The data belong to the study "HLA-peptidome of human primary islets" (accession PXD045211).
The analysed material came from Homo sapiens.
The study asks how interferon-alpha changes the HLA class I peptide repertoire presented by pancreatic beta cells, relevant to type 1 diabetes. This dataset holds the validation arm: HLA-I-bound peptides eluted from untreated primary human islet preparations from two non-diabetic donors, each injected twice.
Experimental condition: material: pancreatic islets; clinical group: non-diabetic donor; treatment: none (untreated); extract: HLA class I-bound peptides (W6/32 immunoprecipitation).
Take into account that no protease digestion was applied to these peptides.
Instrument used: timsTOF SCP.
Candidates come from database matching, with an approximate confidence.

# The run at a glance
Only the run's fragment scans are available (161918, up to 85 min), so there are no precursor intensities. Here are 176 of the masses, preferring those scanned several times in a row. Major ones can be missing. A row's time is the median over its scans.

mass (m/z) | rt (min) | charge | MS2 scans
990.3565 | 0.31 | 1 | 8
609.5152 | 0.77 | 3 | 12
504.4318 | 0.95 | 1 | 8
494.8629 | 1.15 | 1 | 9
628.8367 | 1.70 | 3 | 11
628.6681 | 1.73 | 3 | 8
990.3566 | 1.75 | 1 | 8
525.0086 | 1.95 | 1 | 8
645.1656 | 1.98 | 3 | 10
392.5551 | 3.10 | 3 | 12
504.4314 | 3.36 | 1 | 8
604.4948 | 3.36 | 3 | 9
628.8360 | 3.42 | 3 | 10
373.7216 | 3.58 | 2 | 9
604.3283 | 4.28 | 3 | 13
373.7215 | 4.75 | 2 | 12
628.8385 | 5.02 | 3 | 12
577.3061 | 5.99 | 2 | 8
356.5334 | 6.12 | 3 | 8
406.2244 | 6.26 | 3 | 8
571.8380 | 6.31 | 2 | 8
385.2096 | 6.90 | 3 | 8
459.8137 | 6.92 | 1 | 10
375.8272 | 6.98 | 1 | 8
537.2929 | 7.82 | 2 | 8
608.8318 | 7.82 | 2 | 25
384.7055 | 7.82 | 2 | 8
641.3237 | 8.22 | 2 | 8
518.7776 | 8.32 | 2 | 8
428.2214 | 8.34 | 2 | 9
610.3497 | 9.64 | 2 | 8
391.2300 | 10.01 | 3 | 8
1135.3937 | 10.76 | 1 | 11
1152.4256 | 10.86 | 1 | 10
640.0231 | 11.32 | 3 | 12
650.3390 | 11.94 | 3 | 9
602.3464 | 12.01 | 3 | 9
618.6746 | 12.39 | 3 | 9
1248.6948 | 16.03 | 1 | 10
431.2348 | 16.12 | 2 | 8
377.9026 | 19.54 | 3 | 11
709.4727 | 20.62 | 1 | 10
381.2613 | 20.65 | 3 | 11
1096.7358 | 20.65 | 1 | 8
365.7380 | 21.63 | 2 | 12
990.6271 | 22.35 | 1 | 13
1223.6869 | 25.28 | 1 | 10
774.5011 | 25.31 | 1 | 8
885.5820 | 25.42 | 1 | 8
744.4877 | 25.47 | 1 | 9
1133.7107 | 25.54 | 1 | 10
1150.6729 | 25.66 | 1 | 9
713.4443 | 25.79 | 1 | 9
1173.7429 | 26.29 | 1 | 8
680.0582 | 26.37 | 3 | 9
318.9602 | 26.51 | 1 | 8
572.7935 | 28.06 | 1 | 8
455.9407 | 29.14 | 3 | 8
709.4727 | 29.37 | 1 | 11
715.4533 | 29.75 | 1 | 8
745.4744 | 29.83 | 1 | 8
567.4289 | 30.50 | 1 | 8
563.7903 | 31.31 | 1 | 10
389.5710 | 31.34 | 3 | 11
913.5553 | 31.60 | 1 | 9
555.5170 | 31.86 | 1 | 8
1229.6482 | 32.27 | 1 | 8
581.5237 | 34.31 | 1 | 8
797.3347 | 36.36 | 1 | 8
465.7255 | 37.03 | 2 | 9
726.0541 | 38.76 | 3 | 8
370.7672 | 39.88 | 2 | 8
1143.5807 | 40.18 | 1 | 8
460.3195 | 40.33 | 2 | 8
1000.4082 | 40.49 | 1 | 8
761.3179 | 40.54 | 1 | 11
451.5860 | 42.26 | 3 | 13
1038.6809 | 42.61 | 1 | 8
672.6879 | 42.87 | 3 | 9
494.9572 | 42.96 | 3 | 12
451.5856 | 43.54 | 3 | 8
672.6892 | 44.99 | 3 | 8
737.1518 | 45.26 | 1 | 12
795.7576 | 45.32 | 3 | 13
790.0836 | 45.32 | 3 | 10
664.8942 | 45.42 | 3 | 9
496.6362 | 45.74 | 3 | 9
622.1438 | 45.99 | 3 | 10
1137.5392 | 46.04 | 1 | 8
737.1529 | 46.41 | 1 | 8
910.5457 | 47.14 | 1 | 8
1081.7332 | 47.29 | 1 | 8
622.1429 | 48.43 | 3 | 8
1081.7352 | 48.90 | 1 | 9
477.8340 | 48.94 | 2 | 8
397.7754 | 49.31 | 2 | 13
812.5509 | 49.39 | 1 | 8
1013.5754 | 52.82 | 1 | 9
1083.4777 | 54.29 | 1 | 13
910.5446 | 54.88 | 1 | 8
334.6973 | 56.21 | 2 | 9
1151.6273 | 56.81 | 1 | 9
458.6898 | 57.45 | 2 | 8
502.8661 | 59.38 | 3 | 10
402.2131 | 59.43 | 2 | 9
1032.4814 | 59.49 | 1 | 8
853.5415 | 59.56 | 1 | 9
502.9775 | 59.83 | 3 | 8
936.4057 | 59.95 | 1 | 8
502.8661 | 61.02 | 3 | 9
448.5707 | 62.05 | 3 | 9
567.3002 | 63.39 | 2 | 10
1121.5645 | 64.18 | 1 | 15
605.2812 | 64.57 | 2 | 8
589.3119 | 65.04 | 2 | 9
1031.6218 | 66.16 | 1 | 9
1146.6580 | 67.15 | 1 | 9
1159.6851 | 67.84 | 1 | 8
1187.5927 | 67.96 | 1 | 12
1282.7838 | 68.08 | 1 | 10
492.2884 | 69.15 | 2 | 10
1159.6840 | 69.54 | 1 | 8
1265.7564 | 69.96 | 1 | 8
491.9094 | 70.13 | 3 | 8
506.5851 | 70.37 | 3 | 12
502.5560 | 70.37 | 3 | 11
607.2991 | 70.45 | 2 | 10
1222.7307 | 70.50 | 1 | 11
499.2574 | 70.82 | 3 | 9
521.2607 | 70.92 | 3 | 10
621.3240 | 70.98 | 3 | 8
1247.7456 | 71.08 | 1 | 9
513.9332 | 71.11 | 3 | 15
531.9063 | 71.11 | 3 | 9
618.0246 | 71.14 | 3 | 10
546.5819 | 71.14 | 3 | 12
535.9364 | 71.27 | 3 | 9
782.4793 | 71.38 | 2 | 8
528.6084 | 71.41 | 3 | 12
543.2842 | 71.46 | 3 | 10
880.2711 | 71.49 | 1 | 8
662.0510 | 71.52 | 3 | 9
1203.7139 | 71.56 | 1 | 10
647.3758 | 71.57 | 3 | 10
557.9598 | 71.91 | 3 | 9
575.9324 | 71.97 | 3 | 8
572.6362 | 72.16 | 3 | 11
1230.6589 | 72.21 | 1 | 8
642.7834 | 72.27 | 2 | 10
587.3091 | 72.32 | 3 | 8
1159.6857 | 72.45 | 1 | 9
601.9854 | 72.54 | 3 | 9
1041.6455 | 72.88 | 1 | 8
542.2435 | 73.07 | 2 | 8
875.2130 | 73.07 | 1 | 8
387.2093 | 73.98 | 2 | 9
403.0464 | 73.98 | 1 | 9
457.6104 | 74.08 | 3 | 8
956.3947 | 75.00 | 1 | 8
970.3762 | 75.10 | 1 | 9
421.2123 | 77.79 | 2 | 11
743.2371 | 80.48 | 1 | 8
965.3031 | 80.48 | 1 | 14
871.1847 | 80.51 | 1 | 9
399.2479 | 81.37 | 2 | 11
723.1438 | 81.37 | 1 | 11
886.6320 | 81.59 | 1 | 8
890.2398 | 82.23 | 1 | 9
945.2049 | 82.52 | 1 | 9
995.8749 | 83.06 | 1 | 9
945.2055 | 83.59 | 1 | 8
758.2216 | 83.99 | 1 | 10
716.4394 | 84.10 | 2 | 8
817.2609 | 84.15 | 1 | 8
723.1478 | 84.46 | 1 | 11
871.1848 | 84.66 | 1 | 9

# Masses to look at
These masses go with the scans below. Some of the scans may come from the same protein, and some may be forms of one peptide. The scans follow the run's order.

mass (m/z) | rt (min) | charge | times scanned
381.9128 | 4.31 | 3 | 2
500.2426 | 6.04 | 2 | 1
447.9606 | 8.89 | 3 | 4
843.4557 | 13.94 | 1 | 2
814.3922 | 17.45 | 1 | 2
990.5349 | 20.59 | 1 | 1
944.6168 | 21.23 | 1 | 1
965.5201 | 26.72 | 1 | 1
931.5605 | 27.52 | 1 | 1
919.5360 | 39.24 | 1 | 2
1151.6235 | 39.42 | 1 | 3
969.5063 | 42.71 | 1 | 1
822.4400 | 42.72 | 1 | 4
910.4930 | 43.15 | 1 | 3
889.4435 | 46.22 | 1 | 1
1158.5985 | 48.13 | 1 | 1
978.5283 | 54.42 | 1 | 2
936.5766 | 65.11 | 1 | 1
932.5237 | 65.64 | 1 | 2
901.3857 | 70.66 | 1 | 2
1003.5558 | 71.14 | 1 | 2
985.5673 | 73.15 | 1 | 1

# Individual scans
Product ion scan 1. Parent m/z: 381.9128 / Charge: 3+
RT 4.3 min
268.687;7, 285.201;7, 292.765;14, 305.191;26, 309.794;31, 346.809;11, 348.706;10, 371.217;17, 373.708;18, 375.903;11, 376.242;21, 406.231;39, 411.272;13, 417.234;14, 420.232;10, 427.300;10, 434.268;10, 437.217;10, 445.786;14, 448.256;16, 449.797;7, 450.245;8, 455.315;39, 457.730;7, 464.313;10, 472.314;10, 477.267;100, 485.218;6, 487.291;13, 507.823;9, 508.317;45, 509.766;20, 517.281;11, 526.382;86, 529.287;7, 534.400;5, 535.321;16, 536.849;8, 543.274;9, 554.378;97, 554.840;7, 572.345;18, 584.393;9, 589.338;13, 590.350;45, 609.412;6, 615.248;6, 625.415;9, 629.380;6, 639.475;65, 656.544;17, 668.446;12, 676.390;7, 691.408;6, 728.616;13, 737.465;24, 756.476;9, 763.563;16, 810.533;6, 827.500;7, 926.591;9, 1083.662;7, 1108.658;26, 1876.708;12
Rank 1: AVRKVLATSAK, 0.99
Interpreted peaks: [(268.687, "b5-H2O(2+)"), (305.191, "y3"), (375.903, "prec-H2O(3+)"), (376.242, "prec-NH3(3+)"), (406.231, "y4"), (411.272, "b8-H2O(2+)"), (455.315, "b4"), (477.267, "y5"), (526.382, "a5"), (536.849, "y10(2+)"), (554.378, "b5"), (572.345, "y6-H2O"), (590.350, "y6"), (926.591, "b9")]

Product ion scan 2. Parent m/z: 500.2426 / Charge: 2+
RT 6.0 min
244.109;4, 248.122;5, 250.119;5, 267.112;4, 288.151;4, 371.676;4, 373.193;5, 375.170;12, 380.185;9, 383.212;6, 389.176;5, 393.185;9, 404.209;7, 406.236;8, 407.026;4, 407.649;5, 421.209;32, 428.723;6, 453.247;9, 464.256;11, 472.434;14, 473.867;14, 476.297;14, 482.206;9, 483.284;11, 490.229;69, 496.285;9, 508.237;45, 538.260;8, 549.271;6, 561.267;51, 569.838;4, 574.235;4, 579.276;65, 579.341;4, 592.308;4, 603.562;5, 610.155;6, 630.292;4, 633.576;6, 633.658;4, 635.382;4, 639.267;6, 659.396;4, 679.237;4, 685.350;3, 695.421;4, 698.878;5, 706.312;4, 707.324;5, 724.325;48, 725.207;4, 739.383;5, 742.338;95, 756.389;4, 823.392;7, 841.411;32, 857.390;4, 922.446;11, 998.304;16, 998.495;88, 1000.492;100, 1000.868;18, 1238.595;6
Rank 1: ASVYSAASPF, 0.75
Interpreted peaks: [(421.209, "b4"), (490.229, "b5-H2O"), (508.237, "b5"), (561.267, "b6-H2O"), (579.276, "b6"), (724.325, "y7-H2O"), (742.338, "y7"), (823.392, "y8-H2O"), (841.411, "y8")]

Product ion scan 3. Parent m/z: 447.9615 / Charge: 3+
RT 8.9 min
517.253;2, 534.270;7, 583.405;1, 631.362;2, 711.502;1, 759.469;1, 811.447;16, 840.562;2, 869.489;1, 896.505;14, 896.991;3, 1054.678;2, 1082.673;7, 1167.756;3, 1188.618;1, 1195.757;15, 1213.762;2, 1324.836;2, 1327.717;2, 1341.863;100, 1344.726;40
Rank 1: LRGKKKEELLK, 0.90
Interpreted peaks: [(583.405, "b5"), (631.362, "y5"), (711.502, "b6"), (759.469, "y6"), (1054.678, "y9-H2O"), (1082.673, "b9"), (1167.756, "a10"), (1195.757, "b10"), (1341.863, "prec")]

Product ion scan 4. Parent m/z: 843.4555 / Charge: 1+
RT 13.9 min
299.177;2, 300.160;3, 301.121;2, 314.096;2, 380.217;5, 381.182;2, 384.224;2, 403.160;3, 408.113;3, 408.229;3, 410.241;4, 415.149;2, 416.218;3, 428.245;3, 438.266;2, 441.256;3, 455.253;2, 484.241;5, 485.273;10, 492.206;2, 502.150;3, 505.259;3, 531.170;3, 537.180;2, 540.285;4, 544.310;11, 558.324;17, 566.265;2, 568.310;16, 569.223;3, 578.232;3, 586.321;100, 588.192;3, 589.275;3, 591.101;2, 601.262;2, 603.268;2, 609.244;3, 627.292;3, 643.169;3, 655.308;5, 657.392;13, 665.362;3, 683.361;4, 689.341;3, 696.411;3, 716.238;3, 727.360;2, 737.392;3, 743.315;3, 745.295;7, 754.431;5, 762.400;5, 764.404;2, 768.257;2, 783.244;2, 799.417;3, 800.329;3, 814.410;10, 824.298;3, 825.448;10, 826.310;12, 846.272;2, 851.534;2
Rank 1: GELKGTPAA, 0.95
Interpreted peaks: [(300.160, "b3"), (384.224, "KGTP internal"), (410.241, "b4-H2O"), (416.218, "y5"), (428.245, "b4"), (485.273, "b5"), (544.310, "y6"), (558.324, "a6"), (568.310, "b6-H2O"), (586.321, "b6"), (657.392, "y7"), (665.362, "b7-H2O"), (683.361, "b7"), (737.392, "b8-NH3"), (754.431, "b8"), (825.448, "prec-H2O")]

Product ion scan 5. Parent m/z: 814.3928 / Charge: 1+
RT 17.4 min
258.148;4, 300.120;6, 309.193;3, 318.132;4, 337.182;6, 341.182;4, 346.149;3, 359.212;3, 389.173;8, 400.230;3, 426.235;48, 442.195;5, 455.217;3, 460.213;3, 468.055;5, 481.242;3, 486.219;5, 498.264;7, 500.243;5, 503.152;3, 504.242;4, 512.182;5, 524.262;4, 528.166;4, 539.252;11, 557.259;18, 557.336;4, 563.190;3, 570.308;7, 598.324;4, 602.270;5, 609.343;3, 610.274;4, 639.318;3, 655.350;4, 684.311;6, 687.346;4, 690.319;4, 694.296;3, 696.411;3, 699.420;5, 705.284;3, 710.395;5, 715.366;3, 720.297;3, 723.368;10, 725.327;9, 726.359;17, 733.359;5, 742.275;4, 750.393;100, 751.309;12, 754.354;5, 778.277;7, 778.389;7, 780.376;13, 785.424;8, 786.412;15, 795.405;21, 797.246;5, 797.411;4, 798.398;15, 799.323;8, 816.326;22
Rank 1: SETAPAAPA, 0.99
Interpreted peaks: [(258.148, "y3"), (318.132, "b3"), (341.182, "TAPA internal"), (389.173, "b4"), (426.235, "y5"), (486.219, "b5"), (539.252, "b6-H2O"), (557.259, "b6"), (598.324, "y7"), (610.274, "b7-H2O"), (725.327, "b8")]

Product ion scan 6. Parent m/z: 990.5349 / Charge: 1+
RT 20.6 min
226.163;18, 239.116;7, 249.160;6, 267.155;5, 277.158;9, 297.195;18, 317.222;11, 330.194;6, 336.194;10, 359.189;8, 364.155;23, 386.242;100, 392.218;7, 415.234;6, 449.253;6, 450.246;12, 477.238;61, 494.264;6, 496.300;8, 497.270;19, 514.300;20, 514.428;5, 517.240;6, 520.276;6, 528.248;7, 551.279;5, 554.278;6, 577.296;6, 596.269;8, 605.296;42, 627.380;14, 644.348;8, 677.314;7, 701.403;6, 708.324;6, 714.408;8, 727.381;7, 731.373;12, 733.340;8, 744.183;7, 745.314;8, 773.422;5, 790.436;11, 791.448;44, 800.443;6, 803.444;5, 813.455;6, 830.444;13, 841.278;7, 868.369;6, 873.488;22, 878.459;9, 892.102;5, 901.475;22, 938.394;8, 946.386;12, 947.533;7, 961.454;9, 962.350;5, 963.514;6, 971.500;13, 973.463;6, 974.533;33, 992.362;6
Rank 1: AEYLQPKAA, 0.99
Interpreted peaks: [(249.160, "YL-CO internal"), (277.158, "YL internal"), (297.195, "PKA internal"), (364.155, "b3"), (386.242, "y4"), (477.238, "b4"), (497.270, "y5-NH3"), (514.300, "y5"), (577.296, "a5"), (605.296, "b5"), (627.380, "y6"), (773.422, "y7-NH3"), (790.436, "y7"), (830.444, "b7"), (873.488, "a8"), (901.475, "b8")]

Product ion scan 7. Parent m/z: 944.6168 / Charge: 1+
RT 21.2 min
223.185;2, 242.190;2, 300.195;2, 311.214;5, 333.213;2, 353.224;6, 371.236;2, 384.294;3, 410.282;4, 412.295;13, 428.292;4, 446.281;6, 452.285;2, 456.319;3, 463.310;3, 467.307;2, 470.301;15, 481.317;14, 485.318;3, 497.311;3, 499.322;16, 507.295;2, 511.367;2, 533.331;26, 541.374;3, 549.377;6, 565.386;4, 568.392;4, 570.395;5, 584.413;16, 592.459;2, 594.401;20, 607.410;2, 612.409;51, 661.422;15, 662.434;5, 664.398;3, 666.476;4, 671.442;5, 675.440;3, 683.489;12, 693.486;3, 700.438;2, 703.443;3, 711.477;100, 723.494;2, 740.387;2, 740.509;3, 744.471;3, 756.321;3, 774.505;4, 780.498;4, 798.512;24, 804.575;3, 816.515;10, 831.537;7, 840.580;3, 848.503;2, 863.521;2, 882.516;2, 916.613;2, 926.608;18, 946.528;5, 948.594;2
Rank 1: LGLKSLVSK, 0.90 / LGIKSLVSK, 0.10
Interpreted peaks for the first candidate: [(242.190, "LK internal"), (300.195, "SLV internal"), (333.213, "y3"), (384.294, "a4"), (412.295, "b4"), (428.292, "y4-H2O"), (481.317, "b5-H2O"), (499.322, "b5"), (533.331, "y5"), (584.413, "a6"), (594.401, "b6-H2O"), (612.409, "b6"), (661.422, "y6"), (662.434, "y6 13C"), (683.489, "a7"), (693.486, "b7-H2O"), (711.477, "b7"), (774.505, "y7"), (780.498, "b8-H2O"), (798.512, "b8"), (831.537, "y8"), (926.608, "prec-H2O")]

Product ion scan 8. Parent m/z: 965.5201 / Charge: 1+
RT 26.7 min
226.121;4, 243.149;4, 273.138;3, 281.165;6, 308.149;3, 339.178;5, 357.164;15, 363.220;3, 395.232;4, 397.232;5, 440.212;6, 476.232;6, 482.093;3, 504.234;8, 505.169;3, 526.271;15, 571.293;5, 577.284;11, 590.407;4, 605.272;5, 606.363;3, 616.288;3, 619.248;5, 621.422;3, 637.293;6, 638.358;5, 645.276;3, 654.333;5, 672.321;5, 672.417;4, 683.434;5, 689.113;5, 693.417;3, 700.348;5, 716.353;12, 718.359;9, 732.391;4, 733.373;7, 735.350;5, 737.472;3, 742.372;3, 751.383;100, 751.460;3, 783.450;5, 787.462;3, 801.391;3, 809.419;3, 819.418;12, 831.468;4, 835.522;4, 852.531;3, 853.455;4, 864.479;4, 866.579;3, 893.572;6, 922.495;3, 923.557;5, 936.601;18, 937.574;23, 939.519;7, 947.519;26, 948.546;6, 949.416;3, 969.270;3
Rank 1: TLPQMFTK, 0.99
Interpreted peaks: [(226.121, "PQ internal"), (357.164, "PQM internal"), (395.232, "y3"), (504.234, "PQMF internal"), (526.271, "y4"), (571.293, "b5"), (605.272, "PQMFT internal"), (654.333, "y5"), (700.348, "b6-H2O"), (718.359, "b6"), (733.373, "y6-H2O"), (751.383, "y6"), (801.391, "b7-H2O"), (819.418, "b7"), (864.479, "y7"), (947.519, "prec-H2O")]

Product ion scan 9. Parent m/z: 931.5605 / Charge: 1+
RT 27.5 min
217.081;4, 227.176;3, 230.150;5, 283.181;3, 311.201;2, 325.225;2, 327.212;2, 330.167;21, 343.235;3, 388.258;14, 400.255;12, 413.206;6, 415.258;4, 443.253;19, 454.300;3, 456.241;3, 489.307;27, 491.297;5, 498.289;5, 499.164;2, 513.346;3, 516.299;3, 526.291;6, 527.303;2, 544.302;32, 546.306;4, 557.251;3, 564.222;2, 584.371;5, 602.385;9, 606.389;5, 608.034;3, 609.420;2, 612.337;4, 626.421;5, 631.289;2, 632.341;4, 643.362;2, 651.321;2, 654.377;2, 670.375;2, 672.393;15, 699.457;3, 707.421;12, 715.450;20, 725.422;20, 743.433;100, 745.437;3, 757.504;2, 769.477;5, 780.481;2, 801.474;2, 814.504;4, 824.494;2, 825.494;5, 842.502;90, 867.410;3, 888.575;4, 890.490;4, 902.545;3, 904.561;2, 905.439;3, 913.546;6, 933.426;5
Rank 1: SELITKAVA, 0.99
Interpreted peaks: [(217.081, "b2"), (227.176, "LI internal"), (230.150, "TK internal"), (325.225, "ITK-H2O internal"), (330.167, "b3"), (343.235, "ITK internal"), (388.258, "y4"), (400.255, "TKAV internal"), (415.258, "a4"), (443.253, "b4"), (489.307, "y5"), (516.299, "a5"), (526.291, "b5-H2O"), (527.303, "b5-H2O 13C"), (544.302, "b5"), (584.371, "y6-H2O"), (602.385, "y6"), (654.377, "b6-H2O"), (672.393, "b6"), (725.422, "b7-H2O"), (743.433, "b7"), (814.504, "a8"), (824.494, "b8-H2O"), (825.494, "b8-NH3"), (842.502, "b8"), (913.546, "prec-H2O")]

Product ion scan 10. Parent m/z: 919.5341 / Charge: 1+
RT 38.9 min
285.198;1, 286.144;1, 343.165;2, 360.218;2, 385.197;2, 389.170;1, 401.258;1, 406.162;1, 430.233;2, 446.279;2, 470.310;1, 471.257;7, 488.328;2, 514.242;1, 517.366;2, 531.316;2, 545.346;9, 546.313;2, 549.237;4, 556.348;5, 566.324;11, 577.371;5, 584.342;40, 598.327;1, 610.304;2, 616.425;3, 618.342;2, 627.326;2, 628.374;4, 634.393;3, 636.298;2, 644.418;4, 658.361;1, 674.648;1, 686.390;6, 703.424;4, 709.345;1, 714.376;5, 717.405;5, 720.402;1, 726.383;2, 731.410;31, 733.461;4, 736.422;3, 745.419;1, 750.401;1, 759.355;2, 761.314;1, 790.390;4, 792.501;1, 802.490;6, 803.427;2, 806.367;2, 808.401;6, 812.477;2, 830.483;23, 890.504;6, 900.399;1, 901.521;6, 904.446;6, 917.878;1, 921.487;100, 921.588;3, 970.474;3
Rank 1: GEVGKLFVA, 0.99
Interpreted peaks: [(285.198, "VGK internal"), (286.144, "b3"), (343.165, "b4"), (446.279, "GKLF internal"), (471.257, "b5"), (488.328, "KLFV internal"), (556.348, "a6"), (577.371, "y5"), (584.342, "b6"), (634.393, "y6"), (703.424, "a7"), (714.376, "b7-NH3"), (731.410, "b7"), (733.461, "y7"), (802.490, "a8"), (830.483, "b8"), (901.521, "prec-H2O")]

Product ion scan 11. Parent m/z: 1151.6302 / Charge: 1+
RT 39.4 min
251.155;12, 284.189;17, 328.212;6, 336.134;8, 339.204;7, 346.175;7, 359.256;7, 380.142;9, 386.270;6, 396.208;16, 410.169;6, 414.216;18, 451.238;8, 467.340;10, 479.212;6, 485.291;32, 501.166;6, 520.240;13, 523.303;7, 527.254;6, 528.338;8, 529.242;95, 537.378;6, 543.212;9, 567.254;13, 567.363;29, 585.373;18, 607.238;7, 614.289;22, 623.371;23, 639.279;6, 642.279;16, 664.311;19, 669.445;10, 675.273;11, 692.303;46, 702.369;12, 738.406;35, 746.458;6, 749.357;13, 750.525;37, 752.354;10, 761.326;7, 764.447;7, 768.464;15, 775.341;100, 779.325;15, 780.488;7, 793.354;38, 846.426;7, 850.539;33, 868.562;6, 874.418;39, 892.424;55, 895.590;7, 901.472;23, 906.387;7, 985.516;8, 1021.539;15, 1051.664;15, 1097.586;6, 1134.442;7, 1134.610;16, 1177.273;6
Rank 1: HLYDYTVKL, 0.99
Interpreted peaks: [(251.155, "b2"), (380.142, "DYT internal"), (414.216, "b3"), (479.212, "DYTV internal"), (529.242, "b4"), (543.212, "YDYT internal"), (623.371, "y5"), (664.311, "a5"), (692.303, "b5"), (738.406, "y6"), (775.341, "b6-H2O"), (793.354, "b6"), (874.418, "b7-H2O"), (892.424, "b7"), (901.472, "y7")]

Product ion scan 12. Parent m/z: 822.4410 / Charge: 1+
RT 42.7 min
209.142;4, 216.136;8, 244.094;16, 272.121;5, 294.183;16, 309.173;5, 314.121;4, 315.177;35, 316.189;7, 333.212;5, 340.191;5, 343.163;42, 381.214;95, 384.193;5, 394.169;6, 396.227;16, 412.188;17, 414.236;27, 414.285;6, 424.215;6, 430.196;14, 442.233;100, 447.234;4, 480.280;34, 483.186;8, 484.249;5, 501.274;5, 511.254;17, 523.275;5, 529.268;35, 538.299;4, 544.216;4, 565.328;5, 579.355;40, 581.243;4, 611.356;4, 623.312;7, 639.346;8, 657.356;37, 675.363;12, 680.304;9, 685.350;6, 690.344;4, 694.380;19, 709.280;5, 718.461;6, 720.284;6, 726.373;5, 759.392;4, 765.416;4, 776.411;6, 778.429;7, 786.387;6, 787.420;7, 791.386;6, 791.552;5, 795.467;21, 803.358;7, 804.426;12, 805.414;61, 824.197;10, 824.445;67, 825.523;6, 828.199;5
Rank 1: GADVVSKF, 0.99
Interpreted peaks: [(216.136, "SK internal"), (244.094, "b3"), (294.183, "y2"), (343.163, "b4"), (381.214, "y3"), (414.236, "a5"), (424.215, "b5-H2O"), (442.233, "b5"), (480.280, "y4"), (501.274, "a6"), (511.254, "b6-H2O"), (529.268, "b6"), (579.355, "y5"), (639.346, "b7-H2O"), (657.356, "b7"), (694.380, "y6"), (765.416, "y7"), (804.426, "prec-H2O"), (805.414, "prec-NH3")]

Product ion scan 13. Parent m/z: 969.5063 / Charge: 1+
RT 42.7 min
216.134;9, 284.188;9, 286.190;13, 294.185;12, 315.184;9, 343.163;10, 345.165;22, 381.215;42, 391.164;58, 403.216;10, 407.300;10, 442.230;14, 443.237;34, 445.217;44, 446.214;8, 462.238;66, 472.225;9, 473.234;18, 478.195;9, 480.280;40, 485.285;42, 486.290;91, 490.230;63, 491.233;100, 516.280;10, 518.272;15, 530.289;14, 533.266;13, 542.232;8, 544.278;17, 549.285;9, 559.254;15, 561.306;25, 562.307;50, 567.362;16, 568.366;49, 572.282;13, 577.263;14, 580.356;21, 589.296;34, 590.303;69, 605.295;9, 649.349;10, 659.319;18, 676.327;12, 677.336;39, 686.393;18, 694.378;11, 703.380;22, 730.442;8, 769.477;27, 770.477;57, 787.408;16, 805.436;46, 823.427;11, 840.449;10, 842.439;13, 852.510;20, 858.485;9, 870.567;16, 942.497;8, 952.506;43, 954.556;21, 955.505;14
Against scan 12, this peptide measures about 147.07 Da heavier. The peaks in common include that scan's y2, y3, y4 and y6. Moved by the same mass: that scan's b3 to 391.164 (b4 here), b4 to 490.230 (b5 here), b5 to 589.296 (b6 here), b6 to 676.327 (b7 here).
Rank 1: FGADVVSKF, 0.99
Interpreted peaks: [(294.185, "y2"), (343.163, "GADV internal"), (381.215, "y3"), (391.164, "b4"), (462.238, "a5"), (472.225, "b5-H2O"), (480.280, "y4"), (490.230, "b5"), (561.306, "a6"), (589.296, "b6"), (676.327, "b7"), (677.336, "y6-NH3"), (694.378, "y6"), (787.408, "b8-NH3")]

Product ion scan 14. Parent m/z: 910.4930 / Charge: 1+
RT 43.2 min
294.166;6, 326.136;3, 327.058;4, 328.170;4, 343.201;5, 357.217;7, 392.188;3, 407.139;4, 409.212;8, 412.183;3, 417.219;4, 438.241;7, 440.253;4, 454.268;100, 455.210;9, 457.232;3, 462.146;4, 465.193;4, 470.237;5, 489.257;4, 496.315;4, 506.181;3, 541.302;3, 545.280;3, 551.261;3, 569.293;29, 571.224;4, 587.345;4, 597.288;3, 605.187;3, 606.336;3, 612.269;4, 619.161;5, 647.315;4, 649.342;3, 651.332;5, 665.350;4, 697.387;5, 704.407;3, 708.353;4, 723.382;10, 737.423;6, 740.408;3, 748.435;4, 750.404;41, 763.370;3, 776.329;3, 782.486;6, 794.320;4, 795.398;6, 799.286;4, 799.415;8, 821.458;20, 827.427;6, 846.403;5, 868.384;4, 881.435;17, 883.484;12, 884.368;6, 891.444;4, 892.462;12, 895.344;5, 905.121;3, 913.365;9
Rank 1: LEVDPPVAA, 0.95
Interpreted peaks: [(357.217, "y4"), (409.212, "VDPP internal"), (454.268, "y5"), (457.232, "b4"), (569.293, "y6"), (651.332, "b6"), (750.404, "b7"), (821.458, "b8"), (892.462, "prec-H2O")]

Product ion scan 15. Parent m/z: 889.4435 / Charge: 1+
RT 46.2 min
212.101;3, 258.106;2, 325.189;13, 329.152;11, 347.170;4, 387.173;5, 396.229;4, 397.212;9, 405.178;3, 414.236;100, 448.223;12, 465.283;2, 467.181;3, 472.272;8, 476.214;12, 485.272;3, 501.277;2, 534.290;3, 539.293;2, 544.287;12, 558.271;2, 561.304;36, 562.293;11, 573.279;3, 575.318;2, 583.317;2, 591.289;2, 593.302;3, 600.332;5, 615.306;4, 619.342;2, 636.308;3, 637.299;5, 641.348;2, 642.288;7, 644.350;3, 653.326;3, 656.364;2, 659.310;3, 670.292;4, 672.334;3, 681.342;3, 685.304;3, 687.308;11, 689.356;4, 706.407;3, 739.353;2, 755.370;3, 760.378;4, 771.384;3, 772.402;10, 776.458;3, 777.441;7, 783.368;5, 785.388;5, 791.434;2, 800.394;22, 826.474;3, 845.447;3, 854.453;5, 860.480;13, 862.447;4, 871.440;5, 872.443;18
Rank 1: AEGAFPNLA, 0.99
Interpreted peaks: [(212.101, "PN internal"), (258.106, "b3"), (325.189, "PNL internal"), (329.152, "b4"), (396.229, "y4-H2O"), (397.212, "y4-NH3"), (405.178, "EGAF internal"), (414.236, "y4"), (448.223, "a5"), (476.214, "b5"), (544.287, "y5-NH3"), (561.304, "y5"), (615.306, "y6-NH3"), (659.310, "a7"), (670.292, "b7-NH3"), (672.334, "y7-NH3"), (687.308, "b7"), (689.356, "y7"), (772.402, "a8"), (783.368, "b8-NH3"), (800.394, "b8"), (871.440, "prec-H2O")]

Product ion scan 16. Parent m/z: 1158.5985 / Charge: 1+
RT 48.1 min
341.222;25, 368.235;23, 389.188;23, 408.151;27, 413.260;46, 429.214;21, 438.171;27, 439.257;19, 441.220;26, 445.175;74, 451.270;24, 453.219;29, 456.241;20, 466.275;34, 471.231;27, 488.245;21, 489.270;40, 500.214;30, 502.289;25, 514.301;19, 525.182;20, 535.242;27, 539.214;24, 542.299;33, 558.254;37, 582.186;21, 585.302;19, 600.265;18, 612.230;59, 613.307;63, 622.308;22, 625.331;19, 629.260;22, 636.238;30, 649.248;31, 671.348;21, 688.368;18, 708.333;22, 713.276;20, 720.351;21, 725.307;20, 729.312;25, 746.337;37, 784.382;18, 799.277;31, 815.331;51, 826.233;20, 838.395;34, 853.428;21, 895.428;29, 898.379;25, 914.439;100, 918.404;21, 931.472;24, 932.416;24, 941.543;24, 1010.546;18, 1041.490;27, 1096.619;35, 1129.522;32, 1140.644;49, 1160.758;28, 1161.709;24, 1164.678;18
Rank 1: ILWEEQNQV, 0.99
Interpreted peaks: [(413.260, "b3"), (471.231, "y4-NH3"), (488.245, "y4"), (514.301, "a4"), (542.299, "b4"), (600.265, "y5-NH3"), (671.348, "b5"), (729.312, "y6-NH3"), (746.337, "y6"), (895.428, "b7-H2O"), (914.439, "y7-H2O"), (932.416, "y7"), (1041.490, "b8")]

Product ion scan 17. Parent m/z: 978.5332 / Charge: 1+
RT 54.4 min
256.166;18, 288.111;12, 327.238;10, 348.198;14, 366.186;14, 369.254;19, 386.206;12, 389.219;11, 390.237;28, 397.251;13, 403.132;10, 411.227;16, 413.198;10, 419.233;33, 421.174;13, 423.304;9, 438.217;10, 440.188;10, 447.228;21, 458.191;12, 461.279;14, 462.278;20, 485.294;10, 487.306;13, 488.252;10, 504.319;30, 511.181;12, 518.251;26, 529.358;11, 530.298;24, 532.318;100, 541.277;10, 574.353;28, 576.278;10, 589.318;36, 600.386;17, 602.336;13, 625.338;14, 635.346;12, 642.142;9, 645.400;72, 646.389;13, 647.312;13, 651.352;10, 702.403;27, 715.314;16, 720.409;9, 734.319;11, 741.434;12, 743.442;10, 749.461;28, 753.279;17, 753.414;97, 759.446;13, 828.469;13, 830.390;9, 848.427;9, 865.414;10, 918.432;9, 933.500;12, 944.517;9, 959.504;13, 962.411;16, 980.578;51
Rank 1: YLLAALGGNS, 0.99
Interpreted peaks: [(256.166, "LAA internal"), (369.254, "LLAA internal"), (390.237, "b3"), (447.228, "y5"), (461.279, "b4"), (504.319, "a5"), (518.251, "y6"), (532.318, "b5"), (589.318, "y7"), (645.400, "b6"), (702.403, "b7"), (741.434, "b8-H2O"), (759.446, "b8")]

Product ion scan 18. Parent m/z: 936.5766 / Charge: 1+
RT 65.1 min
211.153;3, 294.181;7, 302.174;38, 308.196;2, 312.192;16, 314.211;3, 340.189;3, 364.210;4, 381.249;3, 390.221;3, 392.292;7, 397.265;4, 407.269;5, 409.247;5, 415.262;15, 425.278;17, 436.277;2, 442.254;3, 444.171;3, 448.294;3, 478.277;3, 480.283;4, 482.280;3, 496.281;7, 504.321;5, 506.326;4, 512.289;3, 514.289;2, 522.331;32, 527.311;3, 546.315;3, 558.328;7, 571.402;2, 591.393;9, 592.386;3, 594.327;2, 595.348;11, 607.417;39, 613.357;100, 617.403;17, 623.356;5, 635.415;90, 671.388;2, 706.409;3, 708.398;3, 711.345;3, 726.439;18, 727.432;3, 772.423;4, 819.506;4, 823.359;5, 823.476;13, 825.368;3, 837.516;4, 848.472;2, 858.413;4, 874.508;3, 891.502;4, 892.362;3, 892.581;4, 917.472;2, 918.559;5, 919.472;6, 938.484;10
Rank 1: IPIPTLPSV, 0.99
Interpreted peaks: [(294.181, "IPT-H2O internal"), (302.174, "y3"), (312.192, "IPT internal"), (409.247, "PIPT internal"), (415.262, "y4"), (425.278, "IPTL internal"), (496.281, "PTLPS internal"), (504.321, "b5-H2O"), (522.331, "b5"), (595.348, "y6-H2O"), (607.417, "a6"), (613.357, "y6"), (617.403, "b6-H2O"), (635.415, "b6"), (726.439, "y7"), (727.432, "y7 13C"), (819.506, "b8"), (823.476, "y8"), (918.559, "prec-H2O")]
Probable second peptide in the scan: LPPAPFPVV (1+, m/z 936.56): b3 308.196, y3 314.211, y5 558.328, b6 623.356

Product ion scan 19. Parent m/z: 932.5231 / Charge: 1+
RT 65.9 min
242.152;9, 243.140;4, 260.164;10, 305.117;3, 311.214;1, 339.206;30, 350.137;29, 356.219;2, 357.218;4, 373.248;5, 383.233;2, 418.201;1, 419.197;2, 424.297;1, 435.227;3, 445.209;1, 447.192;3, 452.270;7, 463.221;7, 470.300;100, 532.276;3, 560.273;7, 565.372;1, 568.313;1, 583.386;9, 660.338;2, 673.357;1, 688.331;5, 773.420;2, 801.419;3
Rank 1: DAYIPLQI, 0.99
Interpreted peaks: [(242.152, "y2-H2O"), (260.164, "y2"), (339.206, "PLQ internal"), (350.137, "b3"), (373.248, "y3"), (435.227, "a4"), (445.209, "b4-H2O"), (463.221, "b4"), (470.300, "y4"), (532.276, "a5"), (560.273, "b5"), (583.386, "y5"), (673.357, "b6"), (773.420, "a7"), (801.419, "b7")]

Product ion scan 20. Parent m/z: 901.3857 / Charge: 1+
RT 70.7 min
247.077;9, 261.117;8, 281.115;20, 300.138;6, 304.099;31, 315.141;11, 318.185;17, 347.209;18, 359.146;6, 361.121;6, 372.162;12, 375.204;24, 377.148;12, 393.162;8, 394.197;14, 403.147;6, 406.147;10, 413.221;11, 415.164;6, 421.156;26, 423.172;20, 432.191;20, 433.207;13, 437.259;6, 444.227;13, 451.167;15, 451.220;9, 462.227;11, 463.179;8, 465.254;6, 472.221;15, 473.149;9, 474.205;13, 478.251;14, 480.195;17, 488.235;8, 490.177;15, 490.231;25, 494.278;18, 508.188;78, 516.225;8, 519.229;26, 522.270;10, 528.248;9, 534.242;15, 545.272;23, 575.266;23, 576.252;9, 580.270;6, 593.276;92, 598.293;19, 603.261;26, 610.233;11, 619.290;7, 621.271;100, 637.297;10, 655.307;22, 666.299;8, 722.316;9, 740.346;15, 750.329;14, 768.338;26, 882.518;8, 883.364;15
Rank 1: DMGFGLFD, 0.99
Interpreted peaks: [(247.077, "b2"), (281.115, "y2"), (304.099, "b3"), (318.185, "FGL internal"), (375.204, "GFGL internal"), (393.162, "MGFG internal"), (394.197, "y3"), (423.172, "a4"), (433.207, "y4-H2O"), (451.167, "b4"), (451.220, "y4"), (465.254, "FGLF internal"), (480.195, "a5"), (490.177, "b5-H2O"), (508.188, "b5"), (580.270, "y5-H2O"), (593.276, "a6"), (598.293, "y5"), (603.261, "b6-H2O"), (621.271, "b6"), (637.297, "y6-H2O"), (655.307, "y6"), (740.346, "a7"), (750.329, "b7-H2O"), (768.338, "b7"), (883.364, "prec-H2O")]

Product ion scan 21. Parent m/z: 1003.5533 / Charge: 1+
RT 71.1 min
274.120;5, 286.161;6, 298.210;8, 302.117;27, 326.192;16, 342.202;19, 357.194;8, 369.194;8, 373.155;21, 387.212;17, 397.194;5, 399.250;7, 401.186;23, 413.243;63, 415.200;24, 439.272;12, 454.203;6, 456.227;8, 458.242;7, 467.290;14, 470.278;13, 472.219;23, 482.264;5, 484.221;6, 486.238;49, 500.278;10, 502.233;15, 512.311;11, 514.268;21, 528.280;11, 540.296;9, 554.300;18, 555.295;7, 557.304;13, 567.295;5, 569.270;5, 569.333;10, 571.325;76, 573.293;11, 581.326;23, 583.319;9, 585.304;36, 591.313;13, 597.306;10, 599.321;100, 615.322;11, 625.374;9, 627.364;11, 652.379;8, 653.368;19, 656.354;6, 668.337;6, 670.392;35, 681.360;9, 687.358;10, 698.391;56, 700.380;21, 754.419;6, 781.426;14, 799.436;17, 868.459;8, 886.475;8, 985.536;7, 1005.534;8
Rank 1: ALLDWVTSV, 0.99
Interpreted peaks: [(298.210, "b3"), (342.202, "LLD internal"), (401.186, "DWV internal"), (413.243, "b4"), (415.200, "LDW internal"), (502.233, "DWVT internal"), (514.268, "LDWV internal"), (528.280, "LLDW internal"), (571.325, "a5"), (573.293, "y5-H2O"), (581.326, "b5-H2O"), (591.313, "y5"), (599.321, "b5"), (670.392, "a6"), (698.391, "b6"), (781.426, "b7-H2O"), (799.436, "b7"), (868.459, "b8-H2O"), (886.475, "b8"), (985.536, "prec-H2O")]

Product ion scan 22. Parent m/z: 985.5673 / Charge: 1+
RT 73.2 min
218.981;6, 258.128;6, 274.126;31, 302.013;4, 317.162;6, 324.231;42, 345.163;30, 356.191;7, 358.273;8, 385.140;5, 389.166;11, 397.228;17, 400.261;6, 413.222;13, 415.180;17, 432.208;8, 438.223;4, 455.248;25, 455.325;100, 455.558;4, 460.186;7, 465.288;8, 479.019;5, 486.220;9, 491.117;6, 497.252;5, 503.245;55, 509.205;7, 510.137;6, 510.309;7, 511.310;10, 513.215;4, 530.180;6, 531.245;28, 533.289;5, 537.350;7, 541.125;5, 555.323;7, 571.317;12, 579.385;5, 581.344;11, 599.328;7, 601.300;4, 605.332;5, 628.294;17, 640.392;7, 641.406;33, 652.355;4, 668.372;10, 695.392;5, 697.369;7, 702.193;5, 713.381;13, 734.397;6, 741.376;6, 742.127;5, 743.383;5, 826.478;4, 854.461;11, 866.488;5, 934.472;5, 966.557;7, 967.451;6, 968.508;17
Rank 1: MAAAWPLLL, 0.99
Interpreted peaks: [(274.126, "b3"), (317.162, "a4"), (324.231, "PLL internal"), (345.163, "b4"), (358.273, "y3"), (397.228, "WPL internal"), (455.325, "y4"), (503.245, "a5"), (510.309, "WPLL internal"), (531.245, "b5"), (628.294, "b6"), (641.406, "y5"), (713.381, "a7"), (741.376, "b7"), (826.478, "a8"), (854.461, "b8"), (968.508, "prec-NH3")]

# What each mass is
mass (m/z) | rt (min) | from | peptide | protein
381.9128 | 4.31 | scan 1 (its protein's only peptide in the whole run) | AVRKVLATSAK | SERAC1 (rests on one peptide)
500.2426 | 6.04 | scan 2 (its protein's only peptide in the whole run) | ASVYSAASPF (uncertain) | ZFR2, if the peptide is right (rests on one peptide)
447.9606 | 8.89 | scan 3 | LRGKKKEELLK | RPL35
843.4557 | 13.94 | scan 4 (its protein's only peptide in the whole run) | GELKGTPAA | FOXA2 (rests on one peptide)
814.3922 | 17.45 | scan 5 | SETAPAAPA | H1-4 (or a close relative)
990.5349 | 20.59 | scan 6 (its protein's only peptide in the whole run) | AEYLQPKAA | TGFBR3 (rests on one peptide)
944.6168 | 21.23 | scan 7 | LGLKSLVSK | H1-4 (or a close relative)
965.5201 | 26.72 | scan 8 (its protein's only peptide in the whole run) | TLPQMFTK | SEC24A (rests on one peptide)
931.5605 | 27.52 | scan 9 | SELITKAVA | H1-4 (or a close relative)
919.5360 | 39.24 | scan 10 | GEVGKLFVA | TBC1D9
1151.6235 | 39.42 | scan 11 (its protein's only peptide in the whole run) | HLYDYTVKL | HIP1 (rests on one peptide)
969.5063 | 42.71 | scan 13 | FGADVVSKF | PPP1CB
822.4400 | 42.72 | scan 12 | GADVVSKF | PPP1CB
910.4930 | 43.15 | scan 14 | LEVDPPVAA | SPEN
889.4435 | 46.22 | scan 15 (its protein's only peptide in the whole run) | AEGAFPNLA | IER2 (rests on one peptide)
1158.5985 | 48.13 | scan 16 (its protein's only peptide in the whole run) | ILWEEQNQV | MAP3K15 (rests on one peptide)
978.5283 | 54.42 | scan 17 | YLLAALGGNS | RPLP2
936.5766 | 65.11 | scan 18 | IPIPTLPSV | SPEN
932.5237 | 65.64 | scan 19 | DAYIPLQI | PIH1D1
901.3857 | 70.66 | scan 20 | DMGFGLFD | RPLP2 (or a close relative)
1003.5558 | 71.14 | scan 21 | ALLDWVTSV | MACF1
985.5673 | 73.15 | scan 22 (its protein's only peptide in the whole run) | MAAAWPLLL | PVR (rests on one peptide)

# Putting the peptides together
- Scans 5, 7 and 9: 3 peptides of Histone H1.4 (H1-4, P10412). These scans cover residues 2-10, 41-49 and 82-90 of its 219 residues. Each could also come from a close relative.
- Scans 12 and 13: 2 peptides of Serine/threonine-protein phosphatase PP1-beta catalytic subunit (PPP1CB, P62140). These scans cover residues 226-234 of its 327 residues.
- Scans 14 and 18: 2 peptides of Msx2-interacting protein (SPEN, Q96T58). These scans cover residues 1805-1813 and 2467-2475 of its 3664 residues.
- Scans 17 and 20: 2 peptides of Large ribosomal subunit protein P2 (RPLP2, P05387). These scans cover residues 7-16 and 108-115 of its 115 residues. 1 of the peptides could also come from a close relative.